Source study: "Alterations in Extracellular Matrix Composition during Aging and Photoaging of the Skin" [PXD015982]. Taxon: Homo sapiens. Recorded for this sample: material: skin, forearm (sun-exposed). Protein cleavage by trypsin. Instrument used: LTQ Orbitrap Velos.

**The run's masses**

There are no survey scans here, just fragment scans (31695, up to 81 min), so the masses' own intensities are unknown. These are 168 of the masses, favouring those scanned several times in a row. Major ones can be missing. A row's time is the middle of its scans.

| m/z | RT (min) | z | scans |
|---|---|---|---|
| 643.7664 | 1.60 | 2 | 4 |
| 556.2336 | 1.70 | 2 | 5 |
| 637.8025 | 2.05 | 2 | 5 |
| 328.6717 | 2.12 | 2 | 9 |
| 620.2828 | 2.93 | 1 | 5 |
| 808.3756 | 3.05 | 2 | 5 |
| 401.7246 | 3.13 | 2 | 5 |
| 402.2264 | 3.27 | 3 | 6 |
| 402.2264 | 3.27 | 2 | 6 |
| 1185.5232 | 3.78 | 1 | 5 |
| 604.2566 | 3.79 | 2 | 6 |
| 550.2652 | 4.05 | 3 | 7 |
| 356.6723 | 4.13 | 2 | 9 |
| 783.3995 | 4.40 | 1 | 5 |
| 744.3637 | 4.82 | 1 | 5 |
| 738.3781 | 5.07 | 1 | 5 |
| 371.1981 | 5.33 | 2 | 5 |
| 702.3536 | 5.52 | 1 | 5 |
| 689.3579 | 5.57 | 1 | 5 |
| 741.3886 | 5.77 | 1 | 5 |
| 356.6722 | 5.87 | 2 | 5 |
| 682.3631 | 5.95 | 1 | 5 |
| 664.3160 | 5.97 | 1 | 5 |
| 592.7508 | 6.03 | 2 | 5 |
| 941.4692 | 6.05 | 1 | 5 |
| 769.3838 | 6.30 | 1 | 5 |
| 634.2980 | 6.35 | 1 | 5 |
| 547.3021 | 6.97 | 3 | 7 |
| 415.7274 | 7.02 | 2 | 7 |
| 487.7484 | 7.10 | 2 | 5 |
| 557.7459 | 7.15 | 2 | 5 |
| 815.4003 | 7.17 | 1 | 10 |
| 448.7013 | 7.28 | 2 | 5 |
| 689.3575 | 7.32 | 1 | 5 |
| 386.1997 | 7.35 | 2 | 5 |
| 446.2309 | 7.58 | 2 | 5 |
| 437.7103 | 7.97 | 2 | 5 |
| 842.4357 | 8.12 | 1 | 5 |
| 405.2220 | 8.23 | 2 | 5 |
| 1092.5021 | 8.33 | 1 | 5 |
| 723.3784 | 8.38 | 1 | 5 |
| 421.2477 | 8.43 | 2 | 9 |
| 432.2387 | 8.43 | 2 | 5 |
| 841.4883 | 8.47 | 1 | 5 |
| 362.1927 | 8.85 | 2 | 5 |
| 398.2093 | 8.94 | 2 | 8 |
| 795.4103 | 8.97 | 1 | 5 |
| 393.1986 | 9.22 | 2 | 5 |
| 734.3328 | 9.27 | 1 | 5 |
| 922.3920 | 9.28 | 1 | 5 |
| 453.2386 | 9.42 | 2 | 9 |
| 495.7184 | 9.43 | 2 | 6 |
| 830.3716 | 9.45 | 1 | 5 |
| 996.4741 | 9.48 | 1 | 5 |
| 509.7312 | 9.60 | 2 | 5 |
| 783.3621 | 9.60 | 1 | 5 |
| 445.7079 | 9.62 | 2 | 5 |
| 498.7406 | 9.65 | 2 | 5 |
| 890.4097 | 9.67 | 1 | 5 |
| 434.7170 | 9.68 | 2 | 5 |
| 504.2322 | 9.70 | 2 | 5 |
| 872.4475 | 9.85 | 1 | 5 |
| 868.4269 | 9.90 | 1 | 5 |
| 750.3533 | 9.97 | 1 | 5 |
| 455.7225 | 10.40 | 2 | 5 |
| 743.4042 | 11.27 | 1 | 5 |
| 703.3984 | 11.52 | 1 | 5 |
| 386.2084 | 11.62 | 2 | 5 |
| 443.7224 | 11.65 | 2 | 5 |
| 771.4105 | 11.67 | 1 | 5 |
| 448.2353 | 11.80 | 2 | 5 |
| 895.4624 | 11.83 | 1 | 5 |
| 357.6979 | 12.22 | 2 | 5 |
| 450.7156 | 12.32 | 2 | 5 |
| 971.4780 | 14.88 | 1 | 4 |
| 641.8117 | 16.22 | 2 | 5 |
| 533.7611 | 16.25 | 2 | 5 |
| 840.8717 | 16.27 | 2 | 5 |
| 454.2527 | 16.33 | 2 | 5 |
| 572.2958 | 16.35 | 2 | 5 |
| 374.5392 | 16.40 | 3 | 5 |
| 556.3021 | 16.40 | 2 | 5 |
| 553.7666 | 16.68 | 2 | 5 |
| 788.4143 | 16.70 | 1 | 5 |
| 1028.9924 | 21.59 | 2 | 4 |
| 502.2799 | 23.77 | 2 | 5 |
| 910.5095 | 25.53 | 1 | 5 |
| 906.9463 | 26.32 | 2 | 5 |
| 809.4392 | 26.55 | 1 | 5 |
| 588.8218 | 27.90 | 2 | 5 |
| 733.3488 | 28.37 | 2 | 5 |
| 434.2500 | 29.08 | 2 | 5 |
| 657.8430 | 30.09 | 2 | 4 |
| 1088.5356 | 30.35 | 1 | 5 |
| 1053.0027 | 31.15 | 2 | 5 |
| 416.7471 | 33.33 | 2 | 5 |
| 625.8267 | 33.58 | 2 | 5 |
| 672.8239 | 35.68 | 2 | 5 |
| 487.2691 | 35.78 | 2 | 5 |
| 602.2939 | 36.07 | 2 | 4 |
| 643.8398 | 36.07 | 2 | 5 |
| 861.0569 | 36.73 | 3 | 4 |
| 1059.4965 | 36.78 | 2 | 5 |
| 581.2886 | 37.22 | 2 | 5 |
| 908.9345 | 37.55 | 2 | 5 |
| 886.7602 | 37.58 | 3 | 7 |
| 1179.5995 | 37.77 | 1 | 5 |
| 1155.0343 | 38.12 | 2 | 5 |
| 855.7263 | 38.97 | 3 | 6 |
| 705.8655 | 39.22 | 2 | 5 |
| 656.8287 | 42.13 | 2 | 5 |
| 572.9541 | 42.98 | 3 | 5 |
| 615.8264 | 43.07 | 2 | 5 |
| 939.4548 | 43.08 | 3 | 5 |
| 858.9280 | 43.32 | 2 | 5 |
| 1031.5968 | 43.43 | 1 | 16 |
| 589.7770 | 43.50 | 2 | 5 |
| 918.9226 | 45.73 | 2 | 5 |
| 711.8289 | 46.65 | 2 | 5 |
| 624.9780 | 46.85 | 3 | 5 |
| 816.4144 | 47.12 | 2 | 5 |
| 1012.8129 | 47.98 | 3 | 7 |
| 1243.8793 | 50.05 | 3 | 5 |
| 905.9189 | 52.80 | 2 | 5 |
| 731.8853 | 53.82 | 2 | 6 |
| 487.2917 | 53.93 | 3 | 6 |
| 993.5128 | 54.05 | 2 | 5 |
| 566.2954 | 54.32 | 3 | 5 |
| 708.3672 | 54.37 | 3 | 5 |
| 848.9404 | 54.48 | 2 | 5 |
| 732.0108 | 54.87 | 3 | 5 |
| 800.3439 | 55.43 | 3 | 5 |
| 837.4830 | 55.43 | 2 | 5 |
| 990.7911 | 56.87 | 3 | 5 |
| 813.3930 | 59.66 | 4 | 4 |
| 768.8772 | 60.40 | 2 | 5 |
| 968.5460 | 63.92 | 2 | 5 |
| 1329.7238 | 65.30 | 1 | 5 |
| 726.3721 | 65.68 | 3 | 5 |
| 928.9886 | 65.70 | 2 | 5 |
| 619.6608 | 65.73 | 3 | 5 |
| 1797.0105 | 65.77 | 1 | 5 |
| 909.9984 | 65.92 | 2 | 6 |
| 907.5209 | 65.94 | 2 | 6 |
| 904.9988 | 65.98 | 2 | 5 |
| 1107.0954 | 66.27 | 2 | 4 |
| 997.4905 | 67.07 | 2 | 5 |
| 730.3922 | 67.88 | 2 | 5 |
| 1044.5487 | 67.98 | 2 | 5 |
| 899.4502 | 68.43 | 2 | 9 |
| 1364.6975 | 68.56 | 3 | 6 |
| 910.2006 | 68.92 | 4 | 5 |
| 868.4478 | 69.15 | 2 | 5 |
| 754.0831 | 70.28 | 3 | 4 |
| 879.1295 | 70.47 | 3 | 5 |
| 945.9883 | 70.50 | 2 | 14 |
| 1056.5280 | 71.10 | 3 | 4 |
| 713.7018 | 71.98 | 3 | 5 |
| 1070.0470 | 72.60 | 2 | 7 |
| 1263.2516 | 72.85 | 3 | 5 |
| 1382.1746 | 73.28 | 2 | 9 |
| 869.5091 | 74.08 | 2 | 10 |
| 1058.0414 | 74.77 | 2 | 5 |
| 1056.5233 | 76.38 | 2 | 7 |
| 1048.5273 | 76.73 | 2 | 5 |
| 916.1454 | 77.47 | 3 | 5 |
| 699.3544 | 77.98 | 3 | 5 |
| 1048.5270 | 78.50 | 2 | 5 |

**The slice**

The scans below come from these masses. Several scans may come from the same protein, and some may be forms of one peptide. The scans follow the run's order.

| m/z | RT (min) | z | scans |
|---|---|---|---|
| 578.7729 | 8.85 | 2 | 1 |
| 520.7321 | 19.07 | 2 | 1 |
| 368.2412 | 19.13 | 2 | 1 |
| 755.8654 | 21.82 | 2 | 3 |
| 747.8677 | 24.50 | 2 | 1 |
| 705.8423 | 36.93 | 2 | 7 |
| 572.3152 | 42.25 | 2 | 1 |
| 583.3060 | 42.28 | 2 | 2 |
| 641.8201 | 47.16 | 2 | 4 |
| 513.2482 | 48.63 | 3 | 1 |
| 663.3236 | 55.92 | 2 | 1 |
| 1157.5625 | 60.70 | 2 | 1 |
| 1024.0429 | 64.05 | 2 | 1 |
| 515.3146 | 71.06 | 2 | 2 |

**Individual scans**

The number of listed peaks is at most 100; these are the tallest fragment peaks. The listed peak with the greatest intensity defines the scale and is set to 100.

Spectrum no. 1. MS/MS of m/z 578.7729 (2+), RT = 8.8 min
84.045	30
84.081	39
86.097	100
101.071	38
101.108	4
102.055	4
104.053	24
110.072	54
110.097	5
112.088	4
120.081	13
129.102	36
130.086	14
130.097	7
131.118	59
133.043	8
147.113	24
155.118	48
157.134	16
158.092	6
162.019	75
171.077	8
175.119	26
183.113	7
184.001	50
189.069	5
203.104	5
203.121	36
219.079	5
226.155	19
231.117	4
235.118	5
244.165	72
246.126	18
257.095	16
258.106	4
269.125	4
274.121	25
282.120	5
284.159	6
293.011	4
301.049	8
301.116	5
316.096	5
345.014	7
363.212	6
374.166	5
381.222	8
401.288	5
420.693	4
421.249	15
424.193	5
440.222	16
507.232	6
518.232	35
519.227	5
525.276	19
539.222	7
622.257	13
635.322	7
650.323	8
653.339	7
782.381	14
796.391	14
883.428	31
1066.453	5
Sequence: LC(+57.02)TEQGSHPK - 99%
Fragment assignments:
mz,ion
147.113,y1+
244.165,y2+
381.222,y3+
525.276,y5+
653.339,y6+
782.381,y7+
883.428,y8+
274.121,b2+
129.102,y1-H2O+
130.086,y1-NH3+
226.155,y2-H2O+
363.212,y3-H2O+
635.322,y6-H2O+
246.126,a2+
282.120,GSH internal
84.045,imm(E-H2O)
84.081,imm(K-NH3)
86.097,imm(L/I)
101.071,imm(Q)
101.108,imm(K)
102.055,imm(E)
110.072,imm(H)
133.043,imm(C(cam))

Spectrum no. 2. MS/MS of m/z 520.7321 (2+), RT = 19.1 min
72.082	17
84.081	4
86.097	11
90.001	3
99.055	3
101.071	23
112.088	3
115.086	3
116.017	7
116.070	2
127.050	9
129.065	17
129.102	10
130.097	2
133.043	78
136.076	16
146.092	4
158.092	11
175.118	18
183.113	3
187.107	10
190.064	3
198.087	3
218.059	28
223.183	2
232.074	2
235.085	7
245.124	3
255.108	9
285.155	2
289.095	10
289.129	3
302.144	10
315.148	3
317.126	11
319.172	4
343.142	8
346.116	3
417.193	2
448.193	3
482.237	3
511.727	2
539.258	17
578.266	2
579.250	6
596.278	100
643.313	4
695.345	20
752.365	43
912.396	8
Sequence: GAC(+57.02)GVGGYGSR - 99%
Fragment assignments:
mz,ion
175.118,y1+
319.172,y3+
482.237,y4+
539.258,y5+
596.278,y6+
695.345,y7+
752.365,y8+
912.396,y9+
129.065,b2+
289.095,b3+
346.116,b4+
158.092,y1-NH3+
245.124,y2-NH3+
302.144,y3-NH3+
578.266,y6-H2O+
579.250,y6-NH3+
448.193,y9-NH3++
101.071,a2+
511.727,parent-H2O++
190.064,C(+57.02)G-CO internal
218.059,C(+57.02)G internal
232.074,AC(+57.02) internal
317.126,C(+57.02)GV internal
72.082,imm(V)
112.088,imm(R-NH3)
133.043,imm(C(cam))
136.076,imm(Y)

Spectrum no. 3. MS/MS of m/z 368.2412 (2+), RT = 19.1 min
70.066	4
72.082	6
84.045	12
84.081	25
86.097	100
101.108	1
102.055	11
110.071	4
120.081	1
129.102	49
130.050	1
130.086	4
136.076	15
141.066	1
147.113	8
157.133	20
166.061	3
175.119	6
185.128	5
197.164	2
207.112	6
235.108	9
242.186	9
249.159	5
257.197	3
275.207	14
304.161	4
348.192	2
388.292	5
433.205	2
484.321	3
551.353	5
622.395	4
Sequence: LAPIPPK - 85%
Fragment assignments:
mz,ion
147.113,y1+
551.353,y5+
622.395,y6+
185.128,b2+
129.102,y1-H2O+
130.086,y1-NH3+
157.133,a2+
70.066,imm(P)
84.081,imm(K-NH3)
86.097,imm(L/I)
101.108,imm(K)

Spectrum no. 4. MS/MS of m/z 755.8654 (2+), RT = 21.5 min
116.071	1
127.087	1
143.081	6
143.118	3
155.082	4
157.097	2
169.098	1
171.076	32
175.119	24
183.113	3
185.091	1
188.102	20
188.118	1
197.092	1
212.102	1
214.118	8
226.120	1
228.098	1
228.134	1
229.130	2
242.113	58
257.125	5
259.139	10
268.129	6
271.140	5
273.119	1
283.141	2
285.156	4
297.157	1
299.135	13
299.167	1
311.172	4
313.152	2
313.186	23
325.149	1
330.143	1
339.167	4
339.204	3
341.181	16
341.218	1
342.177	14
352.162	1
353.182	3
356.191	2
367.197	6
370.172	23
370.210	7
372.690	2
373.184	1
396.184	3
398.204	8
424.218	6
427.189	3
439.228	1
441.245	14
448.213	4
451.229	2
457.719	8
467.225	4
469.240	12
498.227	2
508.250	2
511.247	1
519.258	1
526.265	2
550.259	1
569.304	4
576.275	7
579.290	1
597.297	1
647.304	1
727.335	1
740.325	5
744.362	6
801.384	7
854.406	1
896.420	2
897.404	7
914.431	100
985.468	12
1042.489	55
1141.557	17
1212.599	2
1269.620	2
Sequence: GAP(+15.99)GAVGAP(+15.99)GPAGATGDR - 70%
Fragment assignments:
mz,ion
175.119,y1+
448.213,y4+
576.275,y6+
647.304,y7+
744.362,y8+
801.384,y9+
914.431,y10+
457.719,y10++
985.468,y11+
1042.489,y12+
1141.557,y13+
1212.599,y14+
1269.620,y15+
242.113,b3+
299.135,b4+
370.172,b5+
469.240,b6+
526.265,b7+
597.297,b8+
273.119,y2-NH3+
330.143,y3-NH3+
727.335,y8-NH3+
896.420,y10-H2O+
897.404,y10-NH3+
352.162,b5-H2O+
451.229,b6-H2O+
508.250,b7-H2O+
579.290,b8-H2O+
214.118,a3+
271.140,a4+
342.177,a5+
441.245,a6+
569.304,a8+
127.087,GP-CO internal
143.081,P(+15.99)G-CO internal
155.082,GP internal
157.097,VG internal
169.098,PA internal
171.076,P(+15.99)G internal
185.091,AP(+15.99) internal
226.120,GPA internal
228.134,GAV internal
268.129,P(+15.99)GP internal
283.141,GPAG internal
285.156,GAVG internal
297.157,PAGA internal
313.152,AP(+15.99)GA internal
339.167,AP(+15.99)GP internal
341.181,P(+15.99)GAV internal
398.204,P(+15.99)GAVG internal
467.225,P(+15.99)GPAGA internal

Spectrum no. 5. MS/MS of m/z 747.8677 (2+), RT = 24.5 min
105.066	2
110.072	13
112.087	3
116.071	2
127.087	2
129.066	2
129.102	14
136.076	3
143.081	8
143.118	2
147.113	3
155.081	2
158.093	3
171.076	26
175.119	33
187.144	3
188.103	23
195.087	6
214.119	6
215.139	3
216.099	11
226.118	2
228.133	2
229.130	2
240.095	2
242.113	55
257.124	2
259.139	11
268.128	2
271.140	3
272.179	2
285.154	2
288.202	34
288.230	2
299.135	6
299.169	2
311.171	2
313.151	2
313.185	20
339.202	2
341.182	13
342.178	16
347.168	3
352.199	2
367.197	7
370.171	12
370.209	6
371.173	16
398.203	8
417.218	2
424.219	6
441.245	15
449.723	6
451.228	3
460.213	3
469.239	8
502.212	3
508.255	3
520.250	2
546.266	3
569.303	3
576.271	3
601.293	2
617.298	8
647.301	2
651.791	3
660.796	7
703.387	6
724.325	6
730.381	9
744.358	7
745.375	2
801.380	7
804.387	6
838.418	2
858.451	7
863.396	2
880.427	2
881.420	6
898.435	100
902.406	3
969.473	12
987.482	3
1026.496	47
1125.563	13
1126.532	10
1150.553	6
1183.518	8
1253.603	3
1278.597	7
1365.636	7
Sequence: GAP(+15.99)GAVGAPGPAGATGDR - 70%
Fragment assignments:
mz,ion
175.119,y1+
347.168,y3+
576.271,y6+
744.358,y8+
801.380,y9+
898.435,y10+
449.723,y10++
969.473,y11+
1026.496,y12+
1125.563,y13+
129.066,b2+
242.113,b3+
299.135,b4+
370.171,b5+
469.239,b6+
158.093,y1-NH3+
880.427,y10-H2O+
881.420,y10-NH3+
451.228,b6-H2O+
508.255,b7-H2O+
214.119,a3+
271.140,a4+
342.178,a5+
441.245,a6+
127.087,PG-CO internal
143.081,P(+15.99)G-CO internal
155.081,PG internal
171.076,P(+15.99)G internal
226.118,GAP internal
228.133,GAV internal
285.154,GAVG internal
299.169,AVGA internal
313.151,AP(+15.99)GA internal
341.182,P(+15.99)GAV internal
398.203,P(+15.99)GAVG internal
112.087,imm(R-NH3)

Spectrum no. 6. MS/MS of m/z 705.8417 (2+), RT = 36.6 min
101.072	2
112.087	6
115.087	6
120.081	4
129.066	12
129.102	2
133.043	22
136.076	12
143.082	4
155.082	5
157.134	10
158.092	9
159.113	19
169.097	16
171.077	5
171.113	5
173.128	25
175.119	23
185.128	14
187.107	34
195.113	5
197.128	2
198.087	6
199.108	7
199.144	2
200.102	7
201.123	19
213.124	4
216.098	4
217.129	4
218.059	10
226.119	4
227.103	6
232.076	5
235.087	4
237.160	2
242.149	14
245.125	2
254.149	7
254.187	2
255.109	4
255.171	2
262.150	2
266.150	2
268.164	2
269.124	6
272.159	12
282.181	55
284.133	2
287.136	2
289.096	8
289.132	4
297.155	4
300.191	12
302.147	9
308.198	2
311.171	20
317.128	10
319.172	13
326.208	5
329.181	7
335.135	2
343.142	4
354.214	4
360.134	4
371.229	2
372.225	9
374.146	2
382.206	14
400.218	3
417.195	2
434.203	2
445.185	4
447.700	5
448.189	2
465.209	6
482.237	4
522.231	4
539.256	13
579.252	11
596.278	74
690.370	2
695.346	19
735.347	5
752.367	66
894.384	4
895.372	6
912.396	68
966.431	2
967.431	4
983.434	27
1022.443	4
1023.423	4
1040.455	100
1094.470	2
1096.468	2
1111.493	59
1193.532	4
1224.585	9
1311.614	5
Relative to scan 2, the neutral mass is about 370.22 Da heavier. Recurring here: that scan's y1+, y3+, y4+, y5+, y6+, y7+, y8+ and y9+.
Sequence: VSLAGAC(+57.02)GVGGYGSR - 99%
Fragment assignments:
mz,ion
175.119,y1+
262.150,y2+
319.172,y3+
482.237,y4+
539.256,y5+
596.278,y6+
695.346,y7+
752.367,y8+
912.396,y9+
983.434,y10+
1040.455,y11+
1111.493,y12+
1224.585,y13+
1311.614,y14+
187.107,b2+
300.191,b3+
371.229,b4+
158.092,y1-NH3+
245.125,y2-NH3+
302.147,y3-NH3+
465.209,y4-NH3+
522.231,y5-NH3+
579.252,y6-NH3+
735.347,y8-NH3+
894.384,y9-H2O+
895.372,y9-NH3+
447.700,y9-H2O++
448.189,y9-NH3++
1022.443,y11-H2O+
1023.423,y11-NH3+
1094.470,y12-NH3+
169.097,b2-H2O+
282.181,b3-H2O+
159.113,a2+
101.072,AG-CO internal
129.066,AG internal
157.134,LA-CO internal
173.128,SL-CO internal
185.128,LA internal
200.102,AGA internal
201.123,SL internal
218.059,C(+57.02)G internal
232.076,AC(+57.02) internal
242.149,LAG internal
254.149,SLA-H2O internal
272.159,SLA internal
289.096,GAC(+57.02) internal
317.128,C(+57.02)GV internal
329.181,SLAG internal
335.135,GGYG internal
360.134,AGAC(+57.02) internal
374.146,C(+57.02)GVG internal
112.087,imm(R-NH3)
133.043,imm(C(cam))
136.076,imm(Y)

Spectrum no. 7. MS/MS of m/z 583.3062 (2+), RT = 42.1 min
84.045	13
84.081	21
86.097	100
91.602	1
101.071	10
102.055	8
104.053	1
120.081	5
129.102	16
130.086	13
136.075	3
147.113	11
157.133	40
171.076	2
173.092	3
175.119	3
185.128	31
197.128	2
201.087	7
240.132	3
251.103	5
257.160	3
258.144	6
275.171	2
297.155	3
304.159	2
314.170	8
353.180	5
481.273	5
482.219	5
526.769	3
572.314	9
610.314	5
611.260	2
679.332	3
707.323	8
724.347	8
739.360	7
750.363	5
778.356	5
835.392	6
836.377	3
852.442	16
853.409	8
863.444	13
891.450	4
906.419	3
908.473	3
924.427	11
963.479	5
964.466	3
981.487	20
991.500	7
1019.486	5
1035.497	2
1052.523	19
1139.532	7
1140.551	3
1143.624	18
Sequence: LAELEEALQK and a sodium ion in place of a proton (+21.982 Da), position not fixed by the fragments - 90%
Fragment assignments:
mz,ion
147.113,y1+
275.171,y2+
610.314,y5+
739.360,y6+
852.442,y7+
981.487,y8+
1052.523,y9+
526.769,y9++
185.128,b2+
314.170,b3+
707.323,b6+
778.356,b7+
891.450,b8+
129.102,y1-H2O+
130.086,y1-NH3+
257.160,y2-H2O+
258.144,y2-NH3+
963.479,y8-H2O+
964.466,y8-NH3+
1035.497,y9-NH3+
157.133,a2+
679.332,a6+
750.363,a7+
863.444,a8+
173.092,AE-CO internal
201.087,AE internal
84.045,imm(E-H2O)
84.081,imm(K-NH3)
86.097,imm(L/I)
101.071,imm(Q)
102.055,imm(E)

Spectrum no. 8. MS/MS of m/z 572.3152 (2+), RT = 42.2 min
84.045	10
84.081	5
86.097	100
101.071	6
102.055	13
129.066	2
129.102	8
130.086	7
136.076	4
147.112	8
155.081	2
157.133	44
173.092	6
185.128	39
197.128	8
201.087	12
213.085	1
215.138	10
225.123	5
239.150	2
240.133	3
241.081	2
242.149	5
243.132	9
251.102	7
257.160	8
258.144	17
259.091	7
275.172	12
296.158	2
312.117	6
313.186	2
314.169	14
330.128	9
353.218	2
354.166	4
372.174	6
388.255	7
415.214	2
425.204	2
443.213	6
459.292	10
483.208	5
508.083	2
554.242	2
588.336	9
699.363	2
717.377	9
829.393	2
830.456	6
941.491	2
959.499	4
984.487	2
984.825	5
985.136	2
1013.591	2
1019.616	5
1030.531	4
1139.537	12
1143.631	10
Against scan 7, this peptide measures about 21.98 Da lighter. Recurring here: scan 7's b2+, b3+, y1+ and y2+. Shifted by that mass: that scan's y5+ to 588.336, y6+ to 717.377, y7+ to 830.456, y8+ to 959.499, y9+ to 1030.531.
Sequence: LAELEEALQK - 99%
Fragment assignments:
mz,ion
147.112,y1+
275.172,y2+
388.255,y3+
459.292,y4+
588.336,y5+
717.377,y6+
830.456,y7+
959.499,y8+
1030.531,y9+
185.128,b2+
314.169,b3+
129.102,y1-H2O+
130.086,y1-NH3+
257.160,y2-H2O+
258.144,y2-NH3+
699.363,y6-H2O+
941.491,y8-H2O+
296.158,b3-H2O+
157.133,a2+
1143.631,parent+
173.092,AE-CO internal
201.087,AE internal
215.138,EL-CO internal
225.123,EL-H2O internal
241.081,EE-H2O internal
242.149,LQ internal
243.132,EL internal
259.091,EE internal
312.117,EEA-H2O internal
313.186,ALQ internal
330.128,EEA internal
354.166,ELE-H2O internal
372.174,ELE internal
443.213,AELE internal
84.045,imm(E-H2O)
84.081,imm(K-NH3)
86.097,imm(L/I)
101.071,imm(Q)
102.055,imm(E)

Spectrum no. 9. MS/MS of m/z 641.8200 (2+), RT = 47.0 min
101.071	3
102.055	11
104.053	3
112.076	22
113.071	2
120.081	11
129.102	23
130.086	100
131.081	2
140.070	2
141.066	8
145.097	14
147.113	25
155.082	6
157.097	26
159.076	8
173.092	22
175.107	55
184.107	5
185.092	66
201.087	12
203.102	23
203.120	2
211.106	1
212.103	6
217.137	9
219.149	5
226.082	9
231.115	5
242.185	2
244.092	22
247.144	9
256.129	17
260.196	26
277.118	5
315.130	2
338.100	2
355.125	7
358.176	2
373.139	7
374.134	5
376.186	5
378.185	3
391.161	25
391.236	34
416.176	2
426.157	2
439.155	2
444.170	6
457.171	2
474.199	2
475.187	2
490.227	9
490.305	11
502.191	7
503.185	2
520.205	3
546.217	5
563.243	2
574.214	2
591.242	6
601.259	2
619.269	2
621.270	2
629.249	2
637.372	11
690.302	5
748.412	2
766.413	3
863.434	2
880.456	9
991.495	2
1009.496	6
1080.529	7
Sequence: TTAENEFVMLK - 99%
Fragment assignments:
mz,ion
147.113,y1+
260.196,y2+
391.236,y3+
490.305,y4+
637.372,y5+
766.413,y6+
880.456,y7+
1009.496,y8+
1080.529,y9+
203.102,b2+
129.102,y1-H2O+
130.086,y1-NH3+
242.185,y2-H2O+
863.434,y7-NH3+
991.495,y8-H2O+
185.092,b2-H2O+
256.129,b3-H2O+
175.107,a2+
145.097,TA-CO internal
155.082,TA-H2O internal
173.092,TA internal
201.087,AE internal
203.120,VM-CO internal
219.149,FV-CO internal
226.082,EN-H2O internal
231.115,VM internal
244.092,EN internal
247.144,FV internal
277.118,EF internal
315.130,AEN internal
358.176,EFV-H2O internal
376.186,EFV internal
378.185,FVM internal
391.161,NEF internal
416.176,TAEN internal
444.170,AENE internal
490.227,NEFV internal
520.205,ENEF internal
102.055,imm(E)
104.053,imm(M)
120.081,imm(F)

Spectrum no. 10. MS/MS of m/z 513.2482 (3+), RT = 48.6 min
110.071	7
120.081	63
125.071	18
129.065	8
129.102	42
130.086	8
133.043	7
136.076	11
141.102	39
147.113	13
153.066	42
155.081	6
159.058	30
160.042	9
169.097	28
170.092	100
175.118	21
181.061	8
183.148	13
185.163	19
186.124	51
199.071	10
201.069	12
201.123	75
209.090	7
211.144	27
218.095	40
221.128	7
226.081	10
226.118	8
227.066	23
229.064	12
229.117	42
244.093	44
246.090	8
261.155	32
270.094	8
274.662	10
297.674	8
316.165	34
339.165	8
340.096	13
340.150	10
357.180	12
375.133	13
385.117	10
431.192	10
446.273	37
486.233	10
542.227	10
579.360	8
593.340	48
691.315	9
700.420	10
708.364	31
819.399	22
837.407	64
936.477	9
Sequence: NMQDLVEDFK(+57.02)NK - 90%
Fragment assignments:
mz,ion
147.113,y1+
261.155,y2+
446.273,y3+
593.340,y4+
708.364,y5+
837.407,y6+
936.477,y7+
246.090,b2+
129.102,y1-H2O+
130.086,y1-NH3+
819.399,y6-H2O+
229.064,b2-NH3+
218.095,a2+
375.133,MQD internal
120.081,imm(F)

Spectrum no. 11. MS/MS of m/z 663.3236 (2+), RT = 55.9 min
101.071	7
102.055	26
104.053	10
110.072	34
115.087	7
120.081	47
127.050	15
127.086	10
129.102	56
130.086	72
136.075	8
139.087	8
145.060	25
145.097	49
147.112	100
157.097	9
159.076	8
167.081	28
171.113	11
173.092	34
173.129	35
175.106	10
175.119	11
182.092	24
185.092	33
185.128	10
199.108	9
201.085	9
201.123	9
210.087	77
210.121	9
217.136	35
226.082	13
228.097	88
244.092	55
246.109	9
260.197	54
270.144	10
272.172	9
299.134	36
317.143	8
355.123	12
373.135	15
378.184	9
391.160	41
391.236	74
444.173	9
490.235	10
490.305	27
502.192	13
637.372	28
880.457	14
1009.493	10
Relative to scan 9, the neutral mass is about 43.01 Da heavier. Recurring here: that scan's y1+, y2+, y3+, y4+, y5+, y7+ and y8+. Moved by the same mass: that scan's b2+ to 246.109.
Sequence: (+43.01)-TTAENEFVMLK - 90%
Fragment assignments:
mz,ion
147.112,y1+
260.197,y2+
391.236,y3+
490.305,y4+
637.372,y5+
880.457,y7+
1009.493,y8+
145.060,b1+
246.109,b2+
317.143,b3+
129.102,y1-H2O+
130.086,y1-NH3+
228.097,b2-H2O+
299.134,b3-H2O+
145.097,TA-CO internal
173.092,TA internal
201.085,AE internal
226.082,EN-H2O internal
244.092,EN internal
355.123,ENE-H2O internal
373.135,ENE internal
378.184,FVM internal
391.160,NEF internal
444.173,AENE internal
102.055,imm(E)
104.053,imm(M)
120.081,imm(F)

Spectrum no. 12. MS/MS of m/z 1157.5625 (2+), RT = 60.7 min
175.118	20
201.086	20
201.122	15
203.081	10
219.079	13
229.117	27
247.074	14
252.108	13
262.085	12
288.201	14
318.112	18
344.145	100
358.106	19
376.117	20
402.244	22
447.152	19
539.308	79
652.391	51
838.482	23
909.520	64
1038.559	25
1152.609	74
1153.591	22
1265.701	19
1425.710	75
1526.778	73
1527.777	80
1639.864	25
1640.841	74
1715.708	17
Sequence: VEDMAELTC(+57.02)LNEASVLHNLR - 99%
Fragment assignments:
mz,ion
175.118,y1+
288.201,y2+
402.244,y3+
539.308,y4+
652.391,y5+
838.482,y7+
909.520,y8+
1038.559,y9+
1152.609,y10+
1265.701,y11+
1425.710,y12+
1526.778,y13+
1639.864,y14+
229.117,b2+
344.145,b3+
201.122,a2+
201.086,AE internal
219.079,DM-CO internal
247.074,DM internal
252.108,HN internal
262.085,TC(+57.02) internal
318.112,DMA internal
358.106,EDM-H2O internal
376.117,EDM internal
447.152,EDMA internal
1527.777,y13+ 13C

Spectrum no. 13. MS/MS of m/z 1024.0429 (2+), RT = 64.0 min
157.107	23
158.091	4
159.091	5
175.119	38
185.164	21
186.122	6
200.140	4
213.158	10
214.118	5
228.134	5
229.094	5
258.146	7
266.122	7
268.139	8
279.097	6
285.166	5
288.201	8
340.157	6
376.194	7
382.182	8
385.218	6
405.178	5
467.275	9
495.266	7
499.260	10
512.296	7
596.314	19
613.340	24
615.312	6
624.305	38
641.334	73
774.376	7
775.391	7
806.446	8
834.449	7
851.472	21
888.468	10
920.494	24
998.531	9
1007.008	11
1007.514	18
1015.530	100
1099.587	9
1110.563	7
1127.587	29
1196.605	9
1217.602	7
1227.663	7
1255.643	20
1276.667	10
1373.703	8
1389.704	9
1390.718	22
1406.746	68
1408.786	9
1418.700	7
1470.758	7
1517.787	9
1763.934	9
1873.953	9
Sequence: RQNLEPLFEQYINNLR - 99%
Fragment assignments:
mz,ion
175.119,y1+
288.201,y2+
920.494,y7+
1196.605,y9+
1406.746,y11+
285.166,b2+
512.296,b4+
641.334,b5+
851.472,b7+
998.531,b8+
1127.587,b9+
1255.643,b10+
1418.700,b11+
157.107,y1-H2O+
158.091,y1-NH3+
385.218,y3-NH3+
499.260,y4-NH3+
1389.704,y11-NH3+
1517.787,y12-H2O+
1873.953,y15-NH3+
268.139,b2-NH3+
382.182,b3-NH3+
495.266,b4-NH3+
624.305,b5-NH3+
834.449,b7-NH3+
1110.563,b9-NH3+
613.340,a5+
1099.587,a9+
1390.718,a11+
1015.530,parent-NH3++
200.140,NL-CO internal
228.134,NL internal
229.094,NN internal
405.178,FEQ internal
615.312,PLFEQ internal

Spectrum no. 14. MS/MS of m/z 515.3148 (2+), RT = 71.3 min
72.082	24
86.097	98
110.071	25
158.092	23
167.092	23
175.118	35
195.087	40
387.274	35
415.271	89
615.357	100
Sequence: KKTGVMLPR - 55%
Fragment assignments:
mz,ion
175.118,y1+
615.357,y5+
415.271,b4+
158.092,y1-NH3+
387.274,a4+
72.082,imm(V)
86.097,imm(L/I)

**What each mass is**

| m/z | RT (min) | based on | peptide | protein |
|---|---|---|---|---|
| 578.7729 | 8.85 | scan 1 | LC(+57.02)TEQGSHPK | MYH11 |
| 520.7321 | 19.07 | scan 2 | GAC(+57.02)GVGGYGSR | KRT5 (or a close relative) |
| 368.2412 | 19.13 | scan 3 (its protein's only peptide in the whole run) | LAPIPPK | ARHGAP44 (rests on one peptide) |
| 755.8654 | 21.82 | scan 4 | GAP(+15.99)GAVGAP(+15.99)GPAGATGDR (uncertain) | COL1A2, if the peptide is right |
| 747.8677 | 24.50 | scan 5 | GAP(+15.99)GAVGAPGPAGATGDR (uncertain) | COL1A2, if the peptide is right |
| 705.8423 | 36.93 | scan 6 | VSLAGAC(+57.02)GVGGYGSR | KRT5 (or a close relative) |
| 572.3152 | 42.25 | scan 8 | LAELEEALQK | KRT5 (or a close relative) |
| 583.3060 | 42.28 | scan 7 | LAELEEALQK + a sodium ion in place of a proton (+21.982 Da) (site open) | KRT5 (or a close relative) |
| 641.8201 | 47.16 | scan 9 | TTAENEFVMLK | KRT5 (or a close relative) |
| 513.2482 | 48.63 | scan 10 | NMQDLVEDFK(+57.02)NK | KRT5 (or a close relative) |
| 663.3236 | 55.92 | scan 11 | (+43.01)-TTAENEFVMLK | KRT5 (or a close relative) |
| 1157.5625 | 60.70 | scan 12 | VEDMAELTC(+57.02)LNEASVLHNLR | MYH11 |
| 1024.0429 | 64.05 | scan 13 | RQNLEPLFEQYINNLR | KRT5 (or a close relative) |
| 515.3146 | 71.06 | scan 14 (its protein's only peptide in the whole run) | KKTGVMLPR (uncertain) | ASXL1, if the peptide is right (rests on one peptide) |

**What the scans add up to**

- Scans 1 and 12: 2 peptides of Myosin-11 (MYH11, P35749). These scans cover residues 87-106 and 553-562 of its 1972 residues.
- Scans 2, 6, 7, 8, 9, 10, 11 and 13: 6 peptides of Keratin, type II cytoskeletal 5 (KRT5, P13647). These scans cover residues 49-63, 212-227, 246-257, 266-276 and 432-441 of its 590 residues. 1 of the peptides could also come from a close relative.